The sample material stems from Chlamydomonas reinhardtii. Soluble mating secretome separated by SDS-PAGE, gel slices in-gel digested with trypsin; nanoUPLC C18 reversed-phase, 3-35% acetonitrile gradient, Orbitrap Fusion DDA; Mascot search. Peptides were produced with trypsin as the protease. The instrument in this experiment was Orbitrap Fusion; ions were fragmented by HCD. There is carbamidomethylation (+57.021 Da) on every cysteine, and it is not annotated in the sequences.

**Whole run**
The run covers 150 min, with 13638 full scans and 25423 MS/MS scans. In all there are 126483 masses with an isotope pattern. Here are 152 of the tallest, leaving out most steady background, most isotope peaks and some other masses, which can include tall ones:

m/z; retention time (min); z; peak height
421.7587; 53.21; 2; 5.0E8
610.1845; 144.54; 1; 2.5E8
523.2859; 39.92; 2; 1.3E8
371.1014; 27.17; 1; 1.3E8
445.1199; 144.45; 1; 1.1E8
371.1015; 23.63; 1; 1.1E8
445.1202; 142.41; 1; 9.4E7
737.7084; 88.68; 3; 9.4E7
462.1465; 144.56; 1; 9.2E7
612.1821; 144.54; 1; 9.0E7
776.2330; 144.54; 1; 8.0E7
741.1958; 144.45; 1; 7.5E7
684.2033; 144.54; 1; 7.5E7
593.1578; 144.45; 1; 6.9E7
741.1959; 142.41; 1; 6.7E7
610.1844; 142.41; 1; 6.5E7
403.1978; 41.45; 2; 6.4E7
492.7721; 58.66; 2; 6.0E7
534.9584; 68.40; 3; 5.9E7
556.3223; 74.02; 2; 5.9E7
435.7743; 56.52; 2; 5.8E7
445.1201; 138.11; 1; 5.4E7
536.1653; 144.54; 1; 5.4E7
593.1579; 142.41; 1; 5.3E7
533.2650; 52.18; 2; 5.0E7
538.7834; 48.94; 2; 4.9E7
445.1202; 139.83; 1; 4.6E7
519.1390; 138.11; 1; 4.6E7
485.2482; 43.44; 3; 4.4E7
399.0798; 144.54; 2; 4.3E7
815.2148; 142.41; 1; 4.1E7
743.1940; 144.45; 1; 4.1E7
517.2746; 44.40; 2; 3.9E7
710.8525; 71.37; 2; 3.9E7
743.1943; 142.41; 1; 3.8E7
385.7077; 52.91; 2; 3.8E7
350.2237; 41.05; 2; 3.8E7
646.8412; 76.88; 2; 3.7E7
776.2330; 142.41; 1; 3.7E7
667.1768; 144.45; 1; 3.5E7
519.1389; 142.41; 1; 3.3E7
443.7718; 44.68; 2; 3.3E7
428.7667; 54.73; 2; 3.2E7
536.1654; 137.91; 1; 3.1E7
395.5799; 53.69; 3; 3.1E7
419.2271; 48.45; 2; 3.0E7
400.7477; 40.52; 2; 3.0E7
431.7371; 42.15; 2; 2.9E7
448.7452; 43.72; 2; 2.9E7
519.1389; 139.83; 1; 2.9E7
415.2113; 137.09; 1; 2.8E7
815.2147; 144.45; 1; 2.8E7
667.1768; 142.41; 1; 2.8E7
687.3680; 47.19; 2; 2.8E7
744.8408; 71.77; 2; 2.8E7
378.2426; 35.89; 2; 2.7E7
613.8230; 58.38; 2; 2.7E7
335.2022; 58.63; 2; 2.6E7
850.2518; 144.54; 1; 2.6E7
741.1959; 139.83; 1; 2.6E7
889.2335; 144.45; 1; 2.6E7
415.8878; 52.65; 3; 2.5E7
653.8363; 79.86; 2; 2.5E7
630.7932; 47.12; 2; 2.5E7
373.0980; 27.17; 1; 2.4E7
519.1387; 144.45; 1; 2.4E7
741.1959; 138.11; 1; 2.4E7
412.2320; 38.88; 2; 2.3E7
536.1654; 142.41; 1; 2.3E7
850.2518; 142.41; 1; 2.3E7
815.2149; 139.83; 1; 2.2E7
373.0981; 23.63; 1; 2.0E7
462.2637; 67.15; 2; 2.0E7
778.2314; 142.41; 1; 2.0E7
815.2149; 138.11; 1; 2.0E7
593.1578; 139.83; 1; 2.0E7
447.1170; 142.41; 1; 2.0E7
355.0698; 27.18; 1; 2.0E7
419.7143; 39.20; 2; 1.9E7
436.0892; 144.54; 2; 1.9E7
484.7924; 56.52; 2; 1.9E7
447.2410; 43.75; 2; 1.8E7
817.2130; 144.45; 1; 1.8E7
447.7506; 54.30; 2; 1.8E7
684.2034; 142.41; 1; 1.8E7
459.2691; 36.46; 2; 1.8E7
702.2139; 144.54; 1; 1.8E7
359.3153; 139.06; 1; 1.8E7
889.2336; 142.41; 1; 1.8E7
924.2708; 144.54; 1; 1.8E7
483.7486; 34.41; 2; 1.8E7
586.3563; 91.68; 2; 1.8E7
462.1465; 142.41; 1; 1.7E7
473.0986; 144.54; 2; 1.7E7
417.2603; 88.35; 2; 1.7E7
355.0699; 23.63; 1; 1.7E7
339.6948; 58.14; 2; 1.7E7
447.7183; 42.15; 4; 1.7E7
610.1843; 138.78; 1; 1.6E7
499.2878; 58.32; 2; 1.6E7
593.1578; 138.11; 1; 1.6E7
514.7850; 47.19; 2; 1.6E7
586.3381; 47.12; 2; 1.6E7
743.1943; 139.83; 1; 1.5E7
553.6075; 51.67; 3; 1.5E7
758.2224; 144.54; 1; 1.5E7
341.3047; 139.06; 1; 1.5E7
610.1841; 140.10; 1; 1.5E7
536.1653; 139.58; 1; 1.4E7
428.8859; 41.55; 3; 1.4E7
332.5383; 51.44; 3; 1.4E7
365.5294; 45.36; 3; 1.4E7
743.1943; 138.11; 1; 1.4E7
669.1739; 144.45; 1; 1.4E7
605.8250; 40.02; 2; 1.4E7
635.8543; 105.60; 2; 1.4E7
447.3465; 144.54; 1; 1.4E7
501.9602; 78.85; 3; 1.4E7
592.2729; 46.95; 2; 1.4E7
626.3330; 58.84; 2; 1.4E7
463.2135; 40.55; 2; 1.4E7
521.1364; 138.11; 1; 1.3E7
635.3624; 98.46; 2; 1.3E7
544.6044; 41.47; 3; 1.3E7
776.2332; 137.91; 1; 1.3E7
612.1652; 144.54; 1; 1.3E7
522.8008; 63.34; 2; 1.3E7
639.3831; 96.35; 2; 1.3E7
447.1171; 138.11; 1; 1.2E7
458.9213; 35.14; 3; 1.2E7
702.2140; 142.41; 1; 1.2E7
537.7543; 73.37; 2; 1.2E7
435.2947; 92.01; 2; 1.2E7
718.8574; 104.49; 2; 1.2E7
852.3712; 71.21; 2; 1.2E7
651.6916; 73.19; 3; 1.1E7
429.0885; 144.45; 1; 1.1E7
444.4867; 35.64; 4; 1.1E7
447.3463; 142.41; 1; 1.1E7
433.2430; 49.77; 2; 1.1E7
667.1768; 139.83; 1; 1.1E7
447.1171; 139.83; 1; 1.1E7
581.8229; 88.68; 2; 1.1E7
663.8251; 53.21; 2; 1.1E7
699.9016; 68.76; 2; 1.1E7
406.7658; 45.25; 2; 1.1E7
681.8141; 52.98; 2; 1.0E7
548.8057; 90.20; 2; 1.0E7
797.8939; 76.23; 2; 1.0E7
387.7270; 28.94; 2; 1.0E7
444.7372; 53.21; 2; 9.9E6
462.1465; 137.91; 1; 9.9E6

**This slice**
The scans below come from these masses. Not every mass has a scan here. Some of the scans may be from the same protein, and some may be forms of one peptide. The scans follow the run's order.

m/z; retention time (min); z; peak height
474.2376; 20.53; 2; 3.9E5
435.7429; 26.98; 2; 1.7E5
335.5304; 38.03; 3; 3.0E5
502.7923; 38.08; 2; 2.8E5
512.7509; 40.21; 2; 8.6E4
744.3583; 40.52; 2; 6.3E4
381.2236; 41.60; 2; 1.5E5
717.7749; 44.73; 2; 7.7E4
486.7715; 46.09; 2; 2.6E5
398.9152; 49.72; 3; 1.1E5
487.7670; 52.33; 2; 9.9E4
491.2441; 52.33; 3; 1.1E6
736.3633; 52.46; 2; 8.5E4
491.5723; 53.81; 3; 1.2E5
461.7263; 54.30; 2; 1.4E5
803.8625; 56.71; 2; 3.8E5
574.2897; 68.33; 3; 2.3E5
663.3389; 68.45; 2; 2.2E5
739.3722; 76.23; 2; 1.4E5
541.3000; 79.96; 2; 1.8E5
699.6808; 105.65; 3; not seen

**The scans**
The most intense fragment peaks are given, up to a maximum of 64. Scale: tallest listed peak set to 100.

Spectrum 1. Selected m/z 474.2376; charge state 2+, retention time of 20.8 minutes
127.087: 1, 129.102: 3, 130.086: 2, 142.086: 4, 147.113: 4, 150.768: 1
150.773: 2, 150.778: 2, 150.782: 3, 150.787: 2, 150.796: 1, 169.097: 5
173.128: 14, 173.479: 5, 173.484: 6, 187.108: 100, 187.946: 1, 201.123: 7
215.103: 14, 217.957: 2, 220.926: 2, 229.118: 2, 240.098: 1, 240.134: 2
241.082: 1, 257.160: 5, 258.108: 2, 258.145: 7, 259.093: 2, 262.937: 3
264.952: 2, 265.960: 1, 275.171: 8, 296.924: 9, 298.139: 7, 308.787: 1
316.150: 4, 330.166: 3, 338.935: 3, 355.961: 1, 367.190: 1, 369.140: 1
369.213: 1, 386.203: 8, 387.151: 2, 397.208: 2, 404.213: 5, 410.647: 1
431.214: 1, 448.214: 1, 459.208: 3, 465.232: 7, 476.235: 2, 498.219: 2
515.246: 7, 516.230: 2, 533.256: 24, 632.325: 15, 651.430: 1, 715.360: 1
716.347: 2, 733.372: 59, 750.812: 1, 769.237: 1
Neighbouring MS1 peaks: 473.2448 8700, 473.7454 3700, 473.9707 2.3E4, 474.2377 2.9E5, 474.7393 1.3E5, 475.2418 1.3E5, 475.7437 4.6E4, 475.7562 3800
Hits:
#1 DVTVEEQK (almost certain)
Protein: Chloroplast nucleosome assembly protein-like (cnapl, A2BCY1)
Fragment matches:
129.102 y1-H2O
130.086 y1-NH3
147.113 y1
173.128 int VT-CO
187.108 a2
201.123 int VT
215.103 b2
229.118 int VE
240.098 int EQ-H2O
241.082 int EE-H2O
257.160 y2-H2O
258.108 int EQ
258.145 y2-NH3
259.093 int EE
275.171 y2
298.139 b3-H2O
316.150 b3
330.166 int TVE
367.190 y6++
369.140 int EEQ-H2O
386.203 y3-H2O
387.151 int EEQ
397.208 b4-H2O
404.213 y3
459.208 int TVEE
465.232 parent-H2O++
515.246 y4-H2O
516.230 y4-NH3
533.256 y4
632.325 y5
715.360 y6-H2O
716.347 y6-NH3
733.372 y6

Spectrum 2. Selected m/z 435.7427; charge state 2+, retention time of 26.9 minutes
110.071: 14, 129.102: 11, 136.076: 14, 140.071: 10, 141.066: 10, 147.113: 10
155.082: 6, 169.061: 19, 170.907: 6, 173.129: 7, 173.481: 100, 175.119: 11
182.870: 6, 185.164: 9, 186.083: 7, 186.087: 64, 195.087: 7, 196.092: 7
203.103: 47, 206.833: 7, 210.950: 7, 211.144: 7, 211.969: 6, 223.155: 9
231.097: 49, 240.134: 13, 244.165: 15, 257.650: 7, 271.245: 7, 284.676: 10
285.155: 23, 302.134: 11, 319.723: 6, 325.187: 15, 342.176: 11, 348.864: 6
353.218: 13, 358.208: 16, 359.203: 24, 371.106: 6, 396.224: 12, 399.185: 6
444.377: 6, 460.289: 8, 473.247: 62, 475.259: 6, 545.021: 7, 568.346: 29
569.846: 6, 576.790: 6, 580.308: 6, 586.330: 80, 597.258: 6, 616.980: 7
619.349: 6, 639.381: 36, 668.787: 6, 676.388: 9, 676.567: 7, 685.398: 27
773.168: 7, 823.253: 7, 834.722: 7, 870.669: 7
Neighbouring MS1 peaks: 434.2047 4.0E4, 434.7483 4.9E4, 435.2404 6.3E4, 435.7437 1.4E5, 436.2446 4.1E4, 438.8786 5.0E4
Hits:
#1 ANVINPSR (almost certain)
Protein: Translation initiation factor eIF2B subunit alpha (CHLRE_16g687518v5, A0A2K3CW67)
Fragment matches:
169.061 b2-NH3
175.119 y1
186.087 b2
285.155 b3
325.187 int INP
342.176 y3-NH3
359.203 y3
473.247 y4
586.330 y5
685.398 y6

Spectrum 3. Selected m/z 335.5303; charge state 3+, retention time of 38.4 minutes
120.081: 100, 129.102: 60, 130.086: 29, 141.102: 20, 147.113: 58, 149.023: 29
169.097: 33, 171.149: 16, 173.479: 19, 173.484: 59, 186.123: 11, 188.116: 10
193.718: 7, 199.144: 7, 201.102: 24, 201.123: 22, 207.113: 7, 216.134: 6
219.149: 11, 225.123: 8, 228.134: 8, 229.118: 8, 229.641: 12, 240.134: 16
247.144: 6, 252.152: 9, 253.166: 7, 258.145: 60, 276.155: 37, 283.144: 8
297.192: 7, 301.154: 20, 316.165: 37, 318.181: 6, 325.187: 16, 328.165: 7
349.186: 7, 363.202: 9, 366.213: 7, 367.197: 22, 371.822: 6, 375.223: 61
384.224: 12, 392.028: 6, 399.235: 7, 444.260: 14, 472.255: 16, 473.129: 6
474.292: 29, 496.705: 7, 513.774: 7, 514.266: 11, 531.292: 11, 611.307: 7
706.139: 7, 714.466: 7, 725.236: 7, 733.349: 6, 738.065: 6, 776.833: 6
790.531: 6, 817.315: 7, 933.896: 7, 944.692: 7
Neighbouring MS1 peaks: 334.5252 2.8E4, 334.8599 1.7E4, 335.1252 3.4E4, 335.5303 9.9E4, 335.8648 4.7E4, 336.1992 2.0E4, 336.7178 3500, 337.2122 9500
Hits:
#1 SKPAFVVEK (almost certain)
Protein: Chloroplast nucleosome assembly protein-like (cnapl, A2BCY1)
Fragment matches:
120.081 Imm-F
129.102 y1-H2O
130.086 y1-NH3
141.102 int PA-CO
147.113 y1
169.097 int PA
171.149 int VV-CO
188.116 y3++
199.144 int VV
201.123 int VE-CO
216.134 b2
219.149 int FV-CO
229.118 int VE
247.144 int FV
258.145 y2-H2O
276.155 y2
297.192 int KPA
316.165 int PAF
318.181 int AFV
366.213 b4-H2O
367.197 b4-NH3
375.223 y3
384.224 b4
444.260 int KPAF
474.292 y4
514.266 b5-NH3
531.292 b5

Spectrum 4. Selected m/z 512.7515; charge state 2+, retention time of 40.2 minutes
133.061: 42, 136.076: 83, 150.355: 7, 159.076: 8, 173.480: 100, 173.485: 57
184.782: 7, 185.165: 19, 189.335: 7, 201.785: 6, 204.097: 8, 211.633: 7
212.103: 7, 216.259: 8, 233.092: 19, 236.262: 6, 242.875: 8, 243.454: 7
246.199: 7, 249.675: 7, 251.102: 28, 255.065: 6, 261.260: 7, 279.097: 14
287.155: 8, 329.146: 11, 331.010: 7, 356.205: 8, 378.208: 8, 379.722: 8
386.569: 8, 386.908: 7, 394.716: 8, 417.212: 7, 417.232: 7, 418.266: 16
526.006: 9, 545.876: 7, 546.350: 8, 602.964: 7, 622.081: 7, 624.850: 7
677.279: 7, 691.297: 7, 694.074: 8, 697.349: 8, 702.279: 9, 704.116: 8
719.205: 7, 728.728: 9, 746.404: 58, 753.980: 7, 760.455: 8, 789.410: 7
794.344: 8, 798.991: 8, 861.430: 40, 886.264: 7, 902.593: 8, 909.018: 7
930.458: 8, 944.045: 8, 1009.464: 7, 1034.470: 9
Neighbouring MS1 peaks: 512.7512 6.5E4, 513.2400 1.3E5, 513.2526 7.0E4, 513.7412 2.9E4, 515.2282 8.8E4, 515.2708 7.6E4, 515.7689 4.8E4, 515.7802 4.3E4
Hits:
#1 YDAEQALSK (highly likely)
Protein: Surfeit locus 2 (CHLRE_04g222950v5, A0A2K3DUD4)
Fragment matches:
136.076 Imm-Y
251.102 a2
279.097 b2
329.146 int AEQ
418.266 y4
746.404 y7
861.430 y8

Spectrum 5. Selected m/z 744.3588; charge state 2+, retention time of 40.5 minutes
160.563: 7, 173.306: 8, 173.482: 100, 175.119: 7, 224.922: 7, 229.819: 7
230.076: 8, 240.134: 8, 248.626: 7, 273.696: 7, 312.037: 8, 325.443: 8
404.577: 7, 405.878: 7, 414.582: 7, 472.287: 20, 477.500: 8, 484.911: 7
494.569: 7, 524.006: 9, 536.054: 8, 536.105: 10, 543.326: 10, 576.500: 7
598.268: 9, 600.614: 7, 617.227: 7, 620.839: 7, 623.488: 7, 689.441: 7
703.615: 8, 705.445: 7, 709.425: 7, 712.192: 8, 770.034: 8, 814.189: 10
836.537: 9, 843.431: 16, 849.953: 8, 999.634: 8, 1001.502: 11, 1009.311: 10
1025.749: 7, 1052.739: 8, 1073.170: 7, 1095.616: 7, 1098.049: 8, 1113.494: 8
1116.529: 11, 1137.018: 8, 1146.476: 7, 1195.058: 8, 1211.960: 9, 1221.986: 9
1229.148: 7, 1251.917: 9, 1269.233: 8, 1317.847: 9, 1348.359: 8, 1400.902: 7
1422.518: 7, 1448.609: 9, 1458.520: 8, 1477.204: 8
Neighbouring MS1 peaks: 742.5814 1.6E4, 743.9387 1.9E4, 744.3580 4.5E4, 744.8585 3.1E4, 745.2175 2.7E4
Hits:
#1 GTVNDGTGNEAPSLR (highly likely)
Protein: C-type lectin domain-containing protein (CHLRE_16g658800v5, A0A2K3CTD2)
Fragment matches:
175.119 y1
240.134 b3-H2O
472.287 y4
543.326 y5
843.431 y8
1001.502 y10
1116.529 y11

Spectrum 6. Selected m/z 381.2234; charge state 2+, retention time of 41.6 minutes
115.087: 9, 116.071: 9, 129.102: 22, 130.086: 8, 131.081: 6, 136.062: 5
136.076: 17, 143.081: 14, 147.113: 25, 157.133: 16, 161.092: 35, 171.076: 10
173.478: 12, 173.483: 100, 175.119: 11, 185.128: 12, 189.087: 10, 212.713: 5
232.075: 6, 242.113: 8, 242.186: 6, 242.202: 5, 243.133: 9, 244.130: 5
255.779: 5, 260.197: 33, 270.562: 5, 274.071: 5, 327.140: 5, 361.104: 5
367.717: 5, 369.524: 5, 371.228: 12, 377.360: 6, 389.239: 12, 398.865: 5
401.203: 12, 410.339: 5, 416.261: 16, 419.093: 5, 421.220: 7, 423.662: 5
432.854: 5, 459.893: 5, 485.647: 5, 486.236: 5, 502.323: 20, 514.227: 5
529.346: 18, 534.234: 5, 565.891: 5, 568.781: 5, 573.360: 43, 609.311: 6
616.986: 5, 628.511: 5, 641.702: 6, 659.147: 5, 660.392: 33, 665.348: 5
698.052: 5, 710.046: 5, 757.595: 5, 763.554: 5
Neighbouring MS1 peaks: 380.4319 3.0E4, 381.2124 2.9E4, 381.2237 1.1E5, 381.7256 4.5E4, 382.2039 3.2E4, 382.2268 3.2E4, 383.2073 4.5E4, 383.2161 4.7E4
Hits:
#1 TSALELK (almost certain)
Protein: Translation initiation factor eIF2B subunit alpha (CHLRE_16g687518v5, A0A2K3CW67)
Fragment matches:
129.102 y1-H2O
130.086 y1-NH3
147.113 y1
161.092 a2
171.076 b2-H2O
189.087 b2
242.113 b3-H2O
242.186 y2-H2O
260.197 y2
371.228 y3-H2O
389.239 y3
401.203 int SALE
502.323 y4
573.360 y5
660.392 y6

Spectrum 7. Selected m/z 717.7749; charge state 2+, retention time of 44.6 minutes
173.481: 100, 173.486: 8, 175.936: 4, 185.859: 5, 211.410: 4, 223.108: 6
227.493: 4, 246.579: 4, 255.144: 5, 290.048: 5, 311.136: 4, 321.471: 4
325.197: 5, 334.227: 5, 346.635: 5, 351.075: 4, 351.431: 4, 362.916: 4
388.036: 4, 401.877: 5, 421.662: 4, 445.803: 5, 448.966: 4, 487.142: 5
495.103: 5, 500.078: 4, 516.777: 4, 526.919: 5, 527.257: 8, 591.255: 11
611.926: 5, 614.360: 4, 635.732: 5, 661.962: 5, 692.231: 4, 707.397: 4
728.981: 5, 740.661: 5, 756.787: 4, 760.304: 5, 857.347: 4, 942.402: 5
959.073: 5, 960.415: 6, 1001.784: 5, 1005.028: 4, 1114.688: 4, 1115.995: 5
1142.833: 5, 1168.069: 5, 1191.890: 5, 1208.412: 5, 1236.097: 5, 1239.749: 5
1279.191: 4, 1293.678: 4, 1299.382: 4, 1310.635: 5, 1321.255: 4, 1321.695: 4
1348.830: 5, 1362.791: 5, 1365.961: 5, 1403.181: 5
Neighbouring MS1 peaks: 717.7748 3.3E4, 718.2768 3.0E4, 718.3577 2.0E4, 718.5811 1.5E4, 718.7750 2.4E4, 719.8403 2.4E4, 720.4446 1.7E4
Hits:
#1 SYCGNDFPDGM[Oxidation]R (about even)
Protein: Phosphoribosylaminoimidazole-succinocarboxamide synthase, chloroplastic (CHLRE_03g202113v5, A8JBQ5), if the peptide is right
Fragment matches:
223.108 a2
527.257 y5-CH4SO
591.255 y5
960.415 y9-CH4SO

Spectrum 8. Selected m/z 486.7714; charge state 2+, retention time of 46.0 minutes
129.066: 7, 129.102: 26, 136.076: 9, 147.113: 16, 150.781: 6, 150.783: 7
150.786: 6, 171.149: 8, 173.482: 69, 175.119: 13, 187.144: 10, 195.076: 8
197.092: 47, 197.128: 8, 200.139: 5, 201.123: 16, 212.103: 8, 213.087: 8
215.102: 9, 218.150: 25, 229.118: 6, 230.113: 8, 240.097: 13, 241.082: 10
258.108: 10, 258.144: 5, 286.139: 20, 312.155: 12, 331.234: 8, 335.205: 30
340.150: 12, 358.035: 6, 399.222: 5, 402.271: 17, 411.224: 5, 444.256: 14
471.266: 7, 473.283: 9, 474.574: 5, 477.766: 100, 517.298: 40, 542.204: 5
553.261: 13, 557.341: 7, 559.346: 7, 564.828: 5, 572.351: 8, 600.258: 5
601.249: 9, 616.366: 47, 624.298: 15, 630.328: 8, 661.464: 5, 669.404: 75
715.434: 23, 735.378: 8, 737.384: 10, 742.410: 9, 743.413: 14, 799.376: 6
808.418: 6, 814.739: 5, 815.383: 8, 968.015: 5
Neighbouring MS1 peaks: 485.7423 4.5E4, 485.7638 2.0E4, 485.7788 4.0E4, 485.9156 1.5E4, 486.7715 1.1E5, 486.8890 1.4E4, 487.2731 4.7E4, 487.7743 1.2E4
Hits:
#1 QEVVDAIAK (almost certain)
Protein: Phosphoribosylaminoimidazole-succinocarboxamide synthase, chloroplastic (CHLRE_03g202113v5, A8JBQ5)
Fragment matches:
129.102 y1-H2O
147.113 y1
200.139 y2-H2O
201.123 y2-NH3
215.102 int VD
218.150 y2
229.118 int EV
230.113 a2
240.097 b2-H2O
241.082 b2-NH3
258.108 b2
286.139 int VDA
331.234 y3
340.150 b3-NH3
399.222 int VDAI
402.271 y4
477.766 parent-H2O++
517.298 y5
553.261 b5-H2O
616.366 y6
624.298 b6-H2O
715.434 y7
737.384 b7-H2O
808.418 b8-H2O

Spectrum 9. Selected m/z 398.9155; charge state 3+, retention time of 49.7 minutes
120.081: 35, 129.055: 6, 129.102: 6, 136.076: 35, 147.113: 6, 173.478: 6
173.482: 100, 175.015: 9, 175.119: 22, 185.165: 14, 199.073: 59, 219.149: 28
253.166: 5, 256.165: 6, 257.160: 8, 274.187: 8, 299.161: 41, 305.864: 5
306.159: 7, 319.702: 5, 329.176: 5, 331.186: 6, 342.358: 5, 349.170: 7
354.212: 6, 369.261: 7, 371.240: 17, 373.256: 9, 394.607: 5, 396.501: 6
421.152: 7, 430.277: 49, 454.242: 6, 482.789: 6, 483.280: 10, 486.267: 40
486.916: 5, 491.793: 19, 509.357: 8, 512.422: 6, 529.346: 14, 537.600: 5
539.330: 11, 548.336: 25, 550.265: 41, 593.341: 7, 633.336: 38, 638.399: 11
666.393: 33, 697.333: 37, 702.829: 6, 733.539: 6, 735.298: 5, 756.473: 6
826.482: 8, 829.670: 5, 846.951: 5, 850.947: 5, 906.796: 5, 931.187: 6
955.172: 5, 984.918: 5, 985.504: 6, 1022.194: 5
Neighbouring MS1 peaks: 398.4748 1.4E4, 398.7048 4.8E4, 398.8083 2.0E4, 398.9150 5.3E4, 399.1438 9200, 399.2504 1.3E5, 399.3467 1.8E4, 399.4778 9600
Hits:
#1 VIRPAEVGVVR (almost certain)
Protein: GrpE protein homolog (CHLRE_08g370450v5, A8JES1)
Fragment matches:
175.119 y1
185.165 a2
256.165 int VGV
257.160 y2-NH3
274.187 y2
369.261 b3
373.256 y3
430.277 y4
454.242 int RPAE
482.789 y9-H2O++
483.280 y9-NH3++
491.793 y9++
529.346 y5
539.330 y10-H2O++
548.336 y10++
638.399 a6
666.393 b6
826.482 y8

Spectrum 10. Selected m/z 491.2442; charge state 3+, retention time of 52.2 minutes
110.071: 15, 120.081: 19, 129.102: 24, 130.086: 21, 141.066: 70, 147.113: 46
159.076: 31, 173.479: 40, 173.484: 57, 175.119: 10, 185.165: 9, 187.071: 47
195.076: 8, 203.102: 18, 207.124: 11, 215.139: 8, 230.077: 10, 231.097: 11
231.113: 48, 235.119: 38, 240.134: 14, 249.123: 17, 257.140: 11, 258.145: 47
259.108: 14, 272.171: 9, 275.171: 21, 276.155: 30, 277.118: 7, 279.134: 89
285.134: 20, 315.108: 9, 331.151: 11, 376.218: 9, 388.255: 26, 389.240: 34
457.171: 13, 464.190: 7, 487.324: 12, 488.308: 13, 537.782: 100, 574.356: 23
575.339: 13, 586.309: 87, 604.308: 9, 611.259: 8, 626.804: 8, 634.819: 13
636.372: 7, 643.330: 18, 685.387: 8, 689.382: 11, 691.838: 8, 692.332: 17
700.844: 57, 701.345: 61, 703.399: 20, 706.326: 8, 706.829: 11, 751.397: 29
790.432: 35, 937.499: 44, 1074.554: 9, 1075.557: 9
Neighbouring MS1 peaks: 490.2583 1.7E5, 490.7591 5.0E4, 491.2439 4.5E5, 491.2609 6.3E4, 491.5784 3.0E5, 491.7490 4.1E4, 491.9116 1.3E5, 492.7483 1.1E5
Hits:
#1 ADNPHFTNSVLEK (almost certain)
Protein: Chloroplast nucleosome assembly protein-like (cnapl, A2BCY1)
Fragment matches:
110.071 Imm-H
120.081 Imm-F
129.102 y1-H2O
130.086 y1-NH3
147.113 y1
159.076 a2
187.071 b2
207.124 int PH-CO
230.077 int DN
231.113 int FT-H2O
235.119 int PH
249.123 int FT
257.140 int HF-CO
258.145 y2-H2O
276.155 y2
285.134 int HF
389.240 y3
464.190 int DNPH
488.308 y4
537.782 y9++
575.339 y5
586.309 y10++
634.819 y11-NH3++
643.330 y11++
689.382 y6
691.838 y12-H2O++
692.332 y12-NH3++
700.844 y12++
701.345 y12++ 13C
790.432 y7
937.499 y8
1074.554 y9
1075.557 y9 13C
Probable co-eluting peptide: EFESVIQK, charge 2, m/z 490.26; its peaks: y2 275.171, b2 277.118, y3 388.255, y4 487.324, y5 574.356, y6 703.399

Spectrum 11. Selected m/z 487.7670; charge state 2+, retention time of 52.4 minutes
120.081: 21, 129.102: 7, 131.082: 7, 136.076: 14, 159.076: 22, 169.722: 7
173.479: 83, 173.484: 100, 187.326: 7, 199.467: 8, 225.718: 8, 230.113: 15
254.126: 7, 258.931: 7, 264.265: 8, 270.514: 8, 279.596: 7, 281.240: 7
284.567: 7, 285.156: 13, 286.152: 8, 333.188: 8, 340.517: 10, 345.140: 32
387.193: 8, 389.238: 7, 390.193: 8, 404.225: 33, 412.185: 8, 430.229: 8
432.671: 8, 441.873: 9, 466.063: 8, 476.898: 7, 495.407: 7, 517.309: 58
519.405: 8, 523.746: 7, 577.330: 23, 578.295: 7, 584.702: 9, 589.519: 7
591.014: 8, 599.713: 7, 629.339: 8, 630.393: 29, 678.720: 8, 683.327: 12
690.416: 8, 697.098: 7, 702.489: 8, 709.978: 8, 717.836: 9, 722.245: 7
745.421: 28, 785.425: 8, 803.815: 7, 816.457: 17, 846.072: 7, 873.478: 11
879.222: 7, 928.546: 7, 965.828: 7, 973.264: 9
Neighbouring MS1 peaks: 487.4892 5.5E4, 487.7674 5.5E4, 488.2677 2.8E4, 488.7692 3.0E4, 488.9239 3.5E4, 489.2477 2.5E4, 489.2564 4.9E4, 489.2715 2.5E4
Hits:
#1 TGADILASAR (almost certain)
Protein: START domain-containing protein (CHLRE_10g430300v5, A8IBG7)
Fragment matches:
131.082 a2
159.076 b2
230.113 b3
333.188 y3
345.140 b4
404.225 y4
517.309 y5
630.393 y6
745.421 y7
816.457 y8
873.478 y9

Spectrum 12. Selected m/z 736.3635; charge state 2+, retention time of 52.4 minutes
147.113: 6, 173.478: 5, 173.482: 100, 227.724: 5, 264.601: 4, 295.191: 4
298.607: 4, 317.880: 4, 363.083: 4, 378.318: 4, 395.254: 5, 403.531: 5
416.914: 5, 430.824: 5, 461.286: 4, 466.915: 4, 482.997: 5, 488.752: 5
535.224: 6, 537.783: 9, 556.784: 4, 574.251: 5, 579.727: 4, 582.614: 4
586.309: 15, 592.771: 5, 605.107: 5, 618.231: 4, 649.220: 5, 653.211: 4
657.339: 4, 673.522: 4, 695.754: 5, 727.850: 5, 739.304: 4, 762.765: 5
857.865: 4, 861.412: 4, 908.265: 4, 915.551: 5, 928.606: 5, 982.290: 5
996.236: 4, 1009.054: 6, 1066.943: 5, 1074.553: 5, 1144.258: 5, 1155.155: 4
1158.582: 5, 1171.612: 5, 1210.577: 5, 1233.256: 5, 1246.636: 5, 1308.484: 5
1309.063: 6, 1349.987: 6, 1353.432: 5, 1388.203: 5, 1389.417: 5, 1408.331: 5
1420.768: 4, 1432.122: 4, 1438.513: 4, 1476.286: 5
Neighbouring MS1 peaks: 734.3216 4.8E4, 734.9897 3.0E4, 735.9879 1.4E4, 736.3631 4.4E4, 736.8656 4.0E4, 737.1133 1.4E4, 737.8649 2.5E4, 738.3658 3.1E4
Same neutral mass as scan 10, at another charge and at about the same time. Recurring here: scan 10's y1, y9, y9++ and y10++.
Hits:
#1 ADNPHFTNSVLEK (highly likely)
Protein: Chloroplast nucleosome assembly protein-like (cnapl, A2BCY1)
Fragment matches:
147.113 y1
535.224 b5
537.783 y9++
586.309 y10++
727.850 parent-NH3++
1074.553 y9
1171.612 y10

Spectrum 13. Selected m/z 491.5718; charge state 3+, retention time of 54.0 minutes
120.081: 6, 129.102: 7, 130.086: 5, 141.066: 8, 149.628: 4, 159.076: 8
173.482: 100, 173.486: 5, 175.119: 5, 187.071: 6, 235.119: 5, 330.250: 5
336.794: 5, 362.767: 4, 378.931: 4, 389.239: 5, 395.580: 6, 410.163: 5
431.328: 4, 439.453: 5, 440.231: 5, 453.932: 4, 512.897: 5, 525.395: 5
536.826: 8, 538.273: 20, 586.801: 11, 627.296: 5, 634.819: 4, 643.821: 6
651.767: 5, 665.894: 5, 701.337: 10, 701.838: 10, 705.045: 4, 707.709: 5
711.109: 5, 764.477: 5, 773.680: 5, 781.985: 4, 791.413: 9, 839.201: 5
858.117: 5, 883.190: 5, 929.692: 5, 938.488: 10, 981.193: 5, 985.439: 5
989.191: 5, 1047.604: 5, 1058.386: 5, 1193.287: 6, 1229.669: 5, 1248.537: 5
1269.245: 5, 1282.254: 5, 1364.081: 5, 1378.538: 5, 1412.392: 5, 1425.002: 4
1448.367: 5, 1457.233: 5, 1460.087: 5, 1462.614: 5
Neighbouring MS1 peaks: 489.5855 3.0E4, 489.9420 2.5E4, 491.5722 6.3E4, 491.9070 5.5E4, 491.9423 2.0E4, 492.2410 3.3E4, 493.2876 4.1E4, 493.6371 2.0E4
Compared with scan 10, this peptide measures about 0.98 Da heavier. The peaks in common include scan 10's b2 and y3. Shifted by that mass, divided by the ion's charge: scan 10's y7 to 791.413, y8 to 938.488, y9++ to 538.273, y10++ to 586.801, y11++ to 643.821.
Hits:
#1 ADNPHFTN[Deamidated]SVLEK (highly likely)
Protein: Chloroplast nucleosome assembly protein-like (cnapl, A2BCY1)
Fragment matches:
120.081 Imm-F
129.102 y1-H2O
130.086 y1-NH3
159.076 a2
187.071 b2
389.239 y3
538.273 y9++
586.801 y10++
634.819 y11-H2O++
643.821 y11++
701.337 y12++
701.838 y12++ 13C
791.413 y7
938.488 y8

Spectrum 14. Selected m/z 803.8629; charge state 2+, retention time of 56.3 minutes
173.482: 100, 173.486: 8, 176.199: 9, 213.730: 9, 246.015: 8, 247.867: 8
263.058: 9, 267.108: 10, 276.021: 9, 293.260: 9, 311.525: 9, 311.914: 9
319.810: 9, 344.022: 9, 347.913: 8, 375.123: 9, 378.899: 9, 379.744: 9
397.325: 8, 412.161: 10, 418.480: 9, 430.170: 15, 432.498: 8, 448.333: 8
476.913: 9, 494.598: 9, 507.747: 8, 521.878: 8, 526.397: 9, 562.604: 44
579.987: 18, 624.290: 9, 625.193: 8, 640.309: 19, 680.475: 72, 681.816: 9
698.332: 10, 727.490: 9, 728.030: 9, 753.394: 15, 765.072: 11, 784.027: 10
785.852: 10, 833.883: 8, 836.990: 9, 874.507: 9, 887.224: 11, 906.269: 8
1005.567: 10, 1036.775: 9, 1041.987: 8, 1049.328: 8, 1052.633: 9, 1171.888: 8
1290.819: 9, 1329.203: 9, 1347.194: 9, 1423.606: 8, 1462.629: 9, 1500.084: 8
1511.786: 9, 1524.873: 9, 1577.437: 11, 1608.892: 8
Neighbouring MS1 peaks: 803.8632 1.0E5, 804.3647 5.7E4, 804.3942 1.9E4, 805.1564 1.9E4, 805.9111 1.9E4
Hits: none found

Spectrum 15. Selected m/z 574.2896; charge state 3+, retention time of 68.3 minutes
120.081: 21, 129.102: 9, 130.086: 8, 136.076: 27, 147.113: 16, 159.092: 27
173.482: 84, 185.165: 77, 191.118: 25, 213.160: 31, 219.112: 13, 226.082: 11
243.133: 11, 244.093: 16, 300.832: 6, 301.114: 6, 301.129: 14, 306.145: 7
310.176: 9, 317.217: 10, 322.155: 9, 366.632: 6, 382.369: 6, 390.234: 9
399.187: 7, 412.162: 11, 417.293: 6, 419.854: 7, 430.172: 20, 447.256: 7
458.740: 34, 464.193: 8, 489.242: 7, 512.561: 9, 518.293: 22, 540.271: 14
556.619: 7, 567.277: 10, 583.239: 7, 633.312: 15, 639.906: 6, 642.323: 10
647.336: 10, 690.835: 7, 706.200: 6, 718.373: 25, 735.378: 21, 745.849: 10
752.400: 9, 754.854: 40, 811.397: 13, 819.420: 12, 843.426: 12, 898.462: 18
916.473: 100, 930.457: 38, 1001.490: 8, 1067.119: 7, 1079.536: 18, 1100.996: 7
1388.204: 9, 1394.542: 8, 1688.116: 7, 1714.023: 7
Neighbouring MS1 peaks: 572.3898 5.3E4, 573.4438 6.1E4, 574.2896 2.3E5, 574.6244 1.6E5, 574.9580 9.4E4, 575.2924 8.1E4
Hits:
#1 VLENWYPTAEAGKDK (almost certain)
Protein: TPM domain-containing protein (CHLRE_03g182150v5, A8JH60)
Fragment matches:
129.102 y1-H2O
130.086 y1-NH3
136.076 Imm-Y
147.113 y1
159.092 Imm-W
185.165 a2
213.160 b2
226.082 int EN-H2O
243.133 int LE
244.093 int EN
301.129 int NW
390.234 y3
399.187 int PTAE
412.162 int ENW-H2O
430.172 int ENW
447.256 y4
458.740 y9++
464.193 int NWY
518.293 y5
540.271 y10++
633.312 y11++
642.323 b5
647.336 y6
718.373 y7
745.849 y13-H2O++
754.854 y13++
811.397 y14++
819.420 y8
898.462 y9-H2O
916.473 y9
1079.536 y10
Probable co-eluting peptide: FASYLEQYK, charge 2, m/z 574.78; its peaks: b2 219.112, b3 306.145, y2 310.176, y4 567.277, y6 843.426, y7 930.457, y8 1001.490

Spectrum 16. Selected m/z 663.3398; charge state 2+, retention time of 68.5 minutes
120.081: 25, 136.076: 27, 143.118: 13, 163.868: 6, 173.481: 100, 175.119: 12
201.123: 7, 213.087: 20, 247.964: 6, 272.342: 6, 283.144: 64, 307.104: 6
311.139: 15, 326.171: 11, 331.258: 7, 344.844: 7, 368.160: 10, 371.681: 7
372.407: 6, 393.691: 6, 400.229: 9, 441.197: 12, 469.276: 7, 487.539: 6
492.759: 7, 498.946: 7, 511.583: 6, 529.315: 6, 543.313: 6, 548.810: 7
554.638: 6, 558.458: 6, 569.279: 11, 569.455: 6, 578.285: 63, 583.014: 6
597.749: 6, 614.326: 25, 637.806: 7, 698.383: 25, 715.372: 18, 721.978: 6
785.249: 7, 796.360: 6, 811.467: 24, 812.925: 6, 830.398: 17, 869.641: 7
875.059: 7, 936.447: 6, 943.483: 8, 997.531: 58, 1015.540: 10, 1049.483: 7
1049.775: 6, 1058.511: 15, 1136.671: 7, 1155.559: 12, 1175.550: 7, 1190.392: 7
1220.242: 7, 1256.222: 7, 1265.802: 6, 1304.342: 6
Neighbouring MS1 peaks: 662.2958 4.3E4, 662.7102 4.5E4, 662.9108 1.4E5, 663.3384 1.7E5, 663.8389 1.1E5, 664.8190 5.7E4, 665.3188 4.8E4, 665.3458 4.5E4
Hits:
#1 AVPDLDTPINDR (almost certain)
Protein: Phosphoribosylaminoimidazole-succinocarboxamide synthase, chloroplastic (CHLRE_03g202113v5, A8JBQ5)
Fragment matches:
143.118 a2
175.119 y1
326.171 int PDL
441.197 int PDLD
569.279 y10-H2O++
578.285 y10++
614.326 y5
715.372 y6
830.398 y7
943.483 y8
1058.511 y9
1155.559 y10

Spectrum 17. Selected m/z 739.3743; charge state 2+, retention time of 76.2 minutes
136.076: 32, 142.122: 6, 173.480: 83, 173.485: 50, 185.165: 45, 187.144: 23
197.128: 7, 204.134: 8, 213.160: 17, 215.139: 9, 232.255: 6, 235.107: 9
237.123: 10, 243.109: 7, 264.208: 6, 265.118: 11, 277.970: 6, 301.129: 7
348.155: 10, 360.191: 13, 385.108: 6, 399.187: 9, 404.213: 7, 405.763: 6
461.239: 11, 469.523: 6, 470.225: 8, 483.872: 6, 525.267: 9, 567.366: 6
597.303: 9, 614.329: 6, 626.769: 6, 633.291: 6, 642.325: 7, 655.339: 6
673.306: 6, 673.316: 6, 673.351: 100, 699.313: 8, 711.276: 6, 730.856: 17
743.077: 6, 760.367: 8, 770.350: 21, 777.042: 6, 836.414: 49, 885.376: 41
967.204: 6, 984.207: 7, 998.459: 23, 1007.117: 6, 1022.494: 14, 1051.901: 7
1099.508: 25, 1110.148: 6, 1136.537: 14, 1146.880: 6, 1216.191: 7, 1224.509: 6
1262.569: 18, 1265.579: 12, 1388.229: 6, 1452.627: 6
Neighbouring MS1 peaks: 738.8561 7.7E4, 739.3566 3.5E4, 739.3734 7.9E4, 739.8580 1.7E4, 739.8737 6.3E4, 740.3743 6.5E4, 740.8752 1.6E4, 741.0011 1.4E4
Against scan 15, this peptide measures about 243.11 Da lighter. The peaks in common include that scan's b2 and b5. Moved by the same mass, divided by the ion's charge: that scan's y6 to 404.213 (y4 here), y9 to 673.351 (y7 here), y10 to 836.414 (y8 here), y13++ to 633.291 (y11++ here).
Hits:
#1 VLENWYPTAEAGK (highly likely)
Protein: TPM domain-containing protein (CHLRE_03g182150v5, A8JH60)
Fragment matches:
136.076 Imm-Y
185.165 a2
204.134 y2
213.160 b2
399.187 int PTAE
404.213 y4
470.225 int PTAEA
614.329 a5
633.291 y11++
642.325 b5
655.339 y7-H2O
673.351 y7
730.856 parent-NH3++
836.414 y8
1022.494 y9
1136.537 y10
1265.579 y11

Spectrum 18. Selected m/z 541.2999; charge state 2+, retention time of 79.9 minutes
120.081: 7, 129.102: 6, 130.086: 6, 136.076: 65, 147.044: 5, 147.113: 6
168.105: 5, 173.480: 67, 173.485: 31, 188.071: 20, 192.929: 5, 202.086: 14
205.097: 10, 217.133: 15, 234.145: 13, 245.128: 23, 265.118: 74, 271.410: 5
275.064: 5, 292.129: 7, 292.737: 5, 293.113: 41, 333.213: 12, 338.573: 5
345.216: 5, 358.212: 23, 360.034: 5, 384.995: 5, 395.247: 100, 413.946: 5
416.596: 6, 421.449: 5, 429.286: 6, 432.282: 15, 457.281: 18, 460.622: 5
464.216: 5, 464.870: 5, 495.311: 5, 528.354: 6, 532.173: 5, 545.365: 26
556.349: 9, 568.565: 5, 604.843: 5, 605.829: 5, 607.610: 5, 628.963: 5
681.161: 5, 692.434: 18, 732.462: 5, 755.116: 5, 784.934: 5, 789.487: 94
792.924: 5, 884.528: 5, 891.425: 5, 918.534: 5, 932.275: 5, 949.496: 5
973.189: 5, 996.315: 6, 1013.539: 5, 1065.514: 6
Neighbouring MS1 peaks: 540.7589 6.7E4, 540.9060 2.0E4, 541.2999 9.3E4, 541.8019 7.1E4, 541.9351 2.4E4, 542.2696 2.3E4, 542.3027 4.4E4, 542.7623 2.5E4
Hits:
#1 YEPFIVVSK (almost certain)
Protein: Surfeit locus 2 (CHLRE_04g222950v5, A0A2K3DUD4)
Fragment matches:
120.081 Imm-F
129.102 y1-H2O
130.086 y1-NH3
136.076 Imm-Y
147.113 y1
217.133 int PF-CO
234.145 y2
245.128 int PF
265.118 a2
293.113 b2
333.213 y3
358.212 int PFI
395.247 y7++
432.282 y4
457.281 int PFIV
545.365 y5
556.349 int PFIVV
692.434 y6
789.487 y7
918.534 y8

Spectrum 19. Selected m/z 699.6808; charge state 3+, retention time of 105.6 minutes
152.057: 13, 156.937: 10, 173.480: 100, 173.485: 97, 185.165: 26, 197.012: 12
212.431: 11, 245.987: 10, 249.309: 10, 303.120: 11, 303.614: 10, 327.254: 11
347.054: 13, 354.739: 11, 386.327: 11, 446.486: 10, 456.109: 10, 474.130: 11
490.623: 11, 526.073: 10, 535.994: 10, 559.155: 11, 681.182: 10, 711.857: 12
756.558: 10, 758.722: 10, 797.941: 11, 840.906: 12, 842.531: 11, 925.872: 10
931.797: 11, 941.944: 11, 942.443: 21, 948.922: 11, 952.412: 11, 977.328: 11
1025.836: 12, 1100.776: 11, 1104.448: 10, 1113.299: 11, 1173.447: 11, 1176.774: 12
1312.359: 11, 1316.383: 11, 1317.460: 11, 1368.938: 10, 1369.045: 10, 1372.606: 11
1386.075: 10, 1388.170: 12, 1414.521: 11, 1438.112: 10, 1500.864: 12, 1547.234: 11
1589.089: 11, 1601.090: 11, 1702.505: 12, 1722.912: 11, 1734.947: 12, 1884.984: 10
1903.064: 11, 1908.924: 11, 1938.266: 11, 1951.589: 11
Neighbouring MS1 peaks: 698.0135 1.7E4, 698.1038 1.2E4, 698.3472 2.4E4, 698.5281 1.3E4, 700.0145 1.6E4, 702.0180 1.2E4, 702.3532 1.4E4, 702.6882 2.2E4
Hits: unassigned

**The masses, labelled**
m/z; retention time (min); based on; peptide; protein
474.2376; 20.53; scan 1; DVTVEEQK; cnapl
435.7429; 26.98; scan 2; ANVINPSR; Translation initiation factor eIF2B subunit alpha (A0A2K3CW67)
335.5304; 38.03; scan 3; SKPAFVVEK; cnapl
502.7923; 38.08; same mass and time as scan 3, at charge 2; SKPAFVVEK; cnapl
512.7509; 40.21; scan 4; YDAEQALSK; Surfeit locus 2 (A0A2K3DUD4)
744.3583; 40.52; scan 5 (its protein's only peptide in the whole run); GTVNDGTGNEAPSLR; C-type lectin domain-containing protein (A0A2K3CTD2) (rests on one peptide)
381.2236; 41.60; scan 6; TSALELK; Translation initiation factor eIF2B subunit alpha (A0A2K3CW67)
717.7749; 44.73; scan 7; SYCGNDFPDGM[Oxidation]R (uncertain); Phosphoribosylaminoimidazole-succinocarboxamide synthase, chloroplastic (A8JBQ5), if the peptide is right
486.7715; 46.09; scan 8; QEVVDAIAK; Phosphoribosylaminoimidazole-succinocarboxamide synthase, chloroplastic (A8JBQ5)
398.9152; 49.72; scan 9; VIRPAEVGVVR; GrpE protein homolog (A8JES1)
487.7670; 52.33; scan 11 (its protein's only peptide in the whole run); TGADILASAR; START domain-containing protein (A8IBG7) (rests on one peptide)
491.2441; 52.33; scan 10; ADNPHFTNSVLEK; cnapl
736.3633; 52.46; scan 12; ADNPHFTNSVLEK; cnapl
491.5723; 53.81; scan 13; ADNPHFTN[Deamidated]SVLEK; cnapl
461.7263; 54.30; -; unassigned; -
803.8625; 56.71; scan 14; unassigned; -
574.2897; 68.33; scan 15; VLENWYPTAEAGKDK; TPM domain-containing protein (A8JH60)
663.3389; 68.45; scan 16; AVPDLDTPINDR; Phosphoribosylaminoimidazole-succinocarboxamide synthase, chloroplastic (A8JBQ5)
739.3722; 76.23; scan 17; VLENWYPTAEAGK; TPM domain-containing protein (A8JH60)
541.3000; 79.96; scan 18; YEPFIVVSK; Surfeit locus 2 (A0A2K3DUD4)
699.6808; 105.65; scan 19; unassigned; -

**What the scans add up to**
- Scans 1, 3, 10, 12 and 13: 3 peptides of Chloroplast nucleosome assembly protein-like (cnapl, A2BCY1). These scans cover residues 206-218, 245-252 and 263-271 of its 350 residues.
- Scans 2 and 6: 2 peptides of Translation initiation factor eIF2B subunit alpha (CHLRE_16g687518v5, A0A2K3CW67). These scans cover residues 111-117 and 296-303 of its 335 residues.
- Scans 4 and 18: 2 peptides of Surfeit locus 2 (CHLRE_04g222950v5, A0A2K3DUD4). These scans cover residues 58-75 of its 431 residues.
- Scans 8 and 16: 2 peptides of Phosphoribosylaminoimidazole-succinocarboxamide synthase, chloroplastic (CHLRE_03g202113v5, A8JBQ5). These scans cover residues 49-57 and 349-360 of its 372 residues. Scan 7 may belong here too.
- Scans 15 and 17: 2 peptides of TPM domain-containing protein (CHLRE_03g182150v5, A8JH60). These scans cover residues 129-143 of its 263 residues.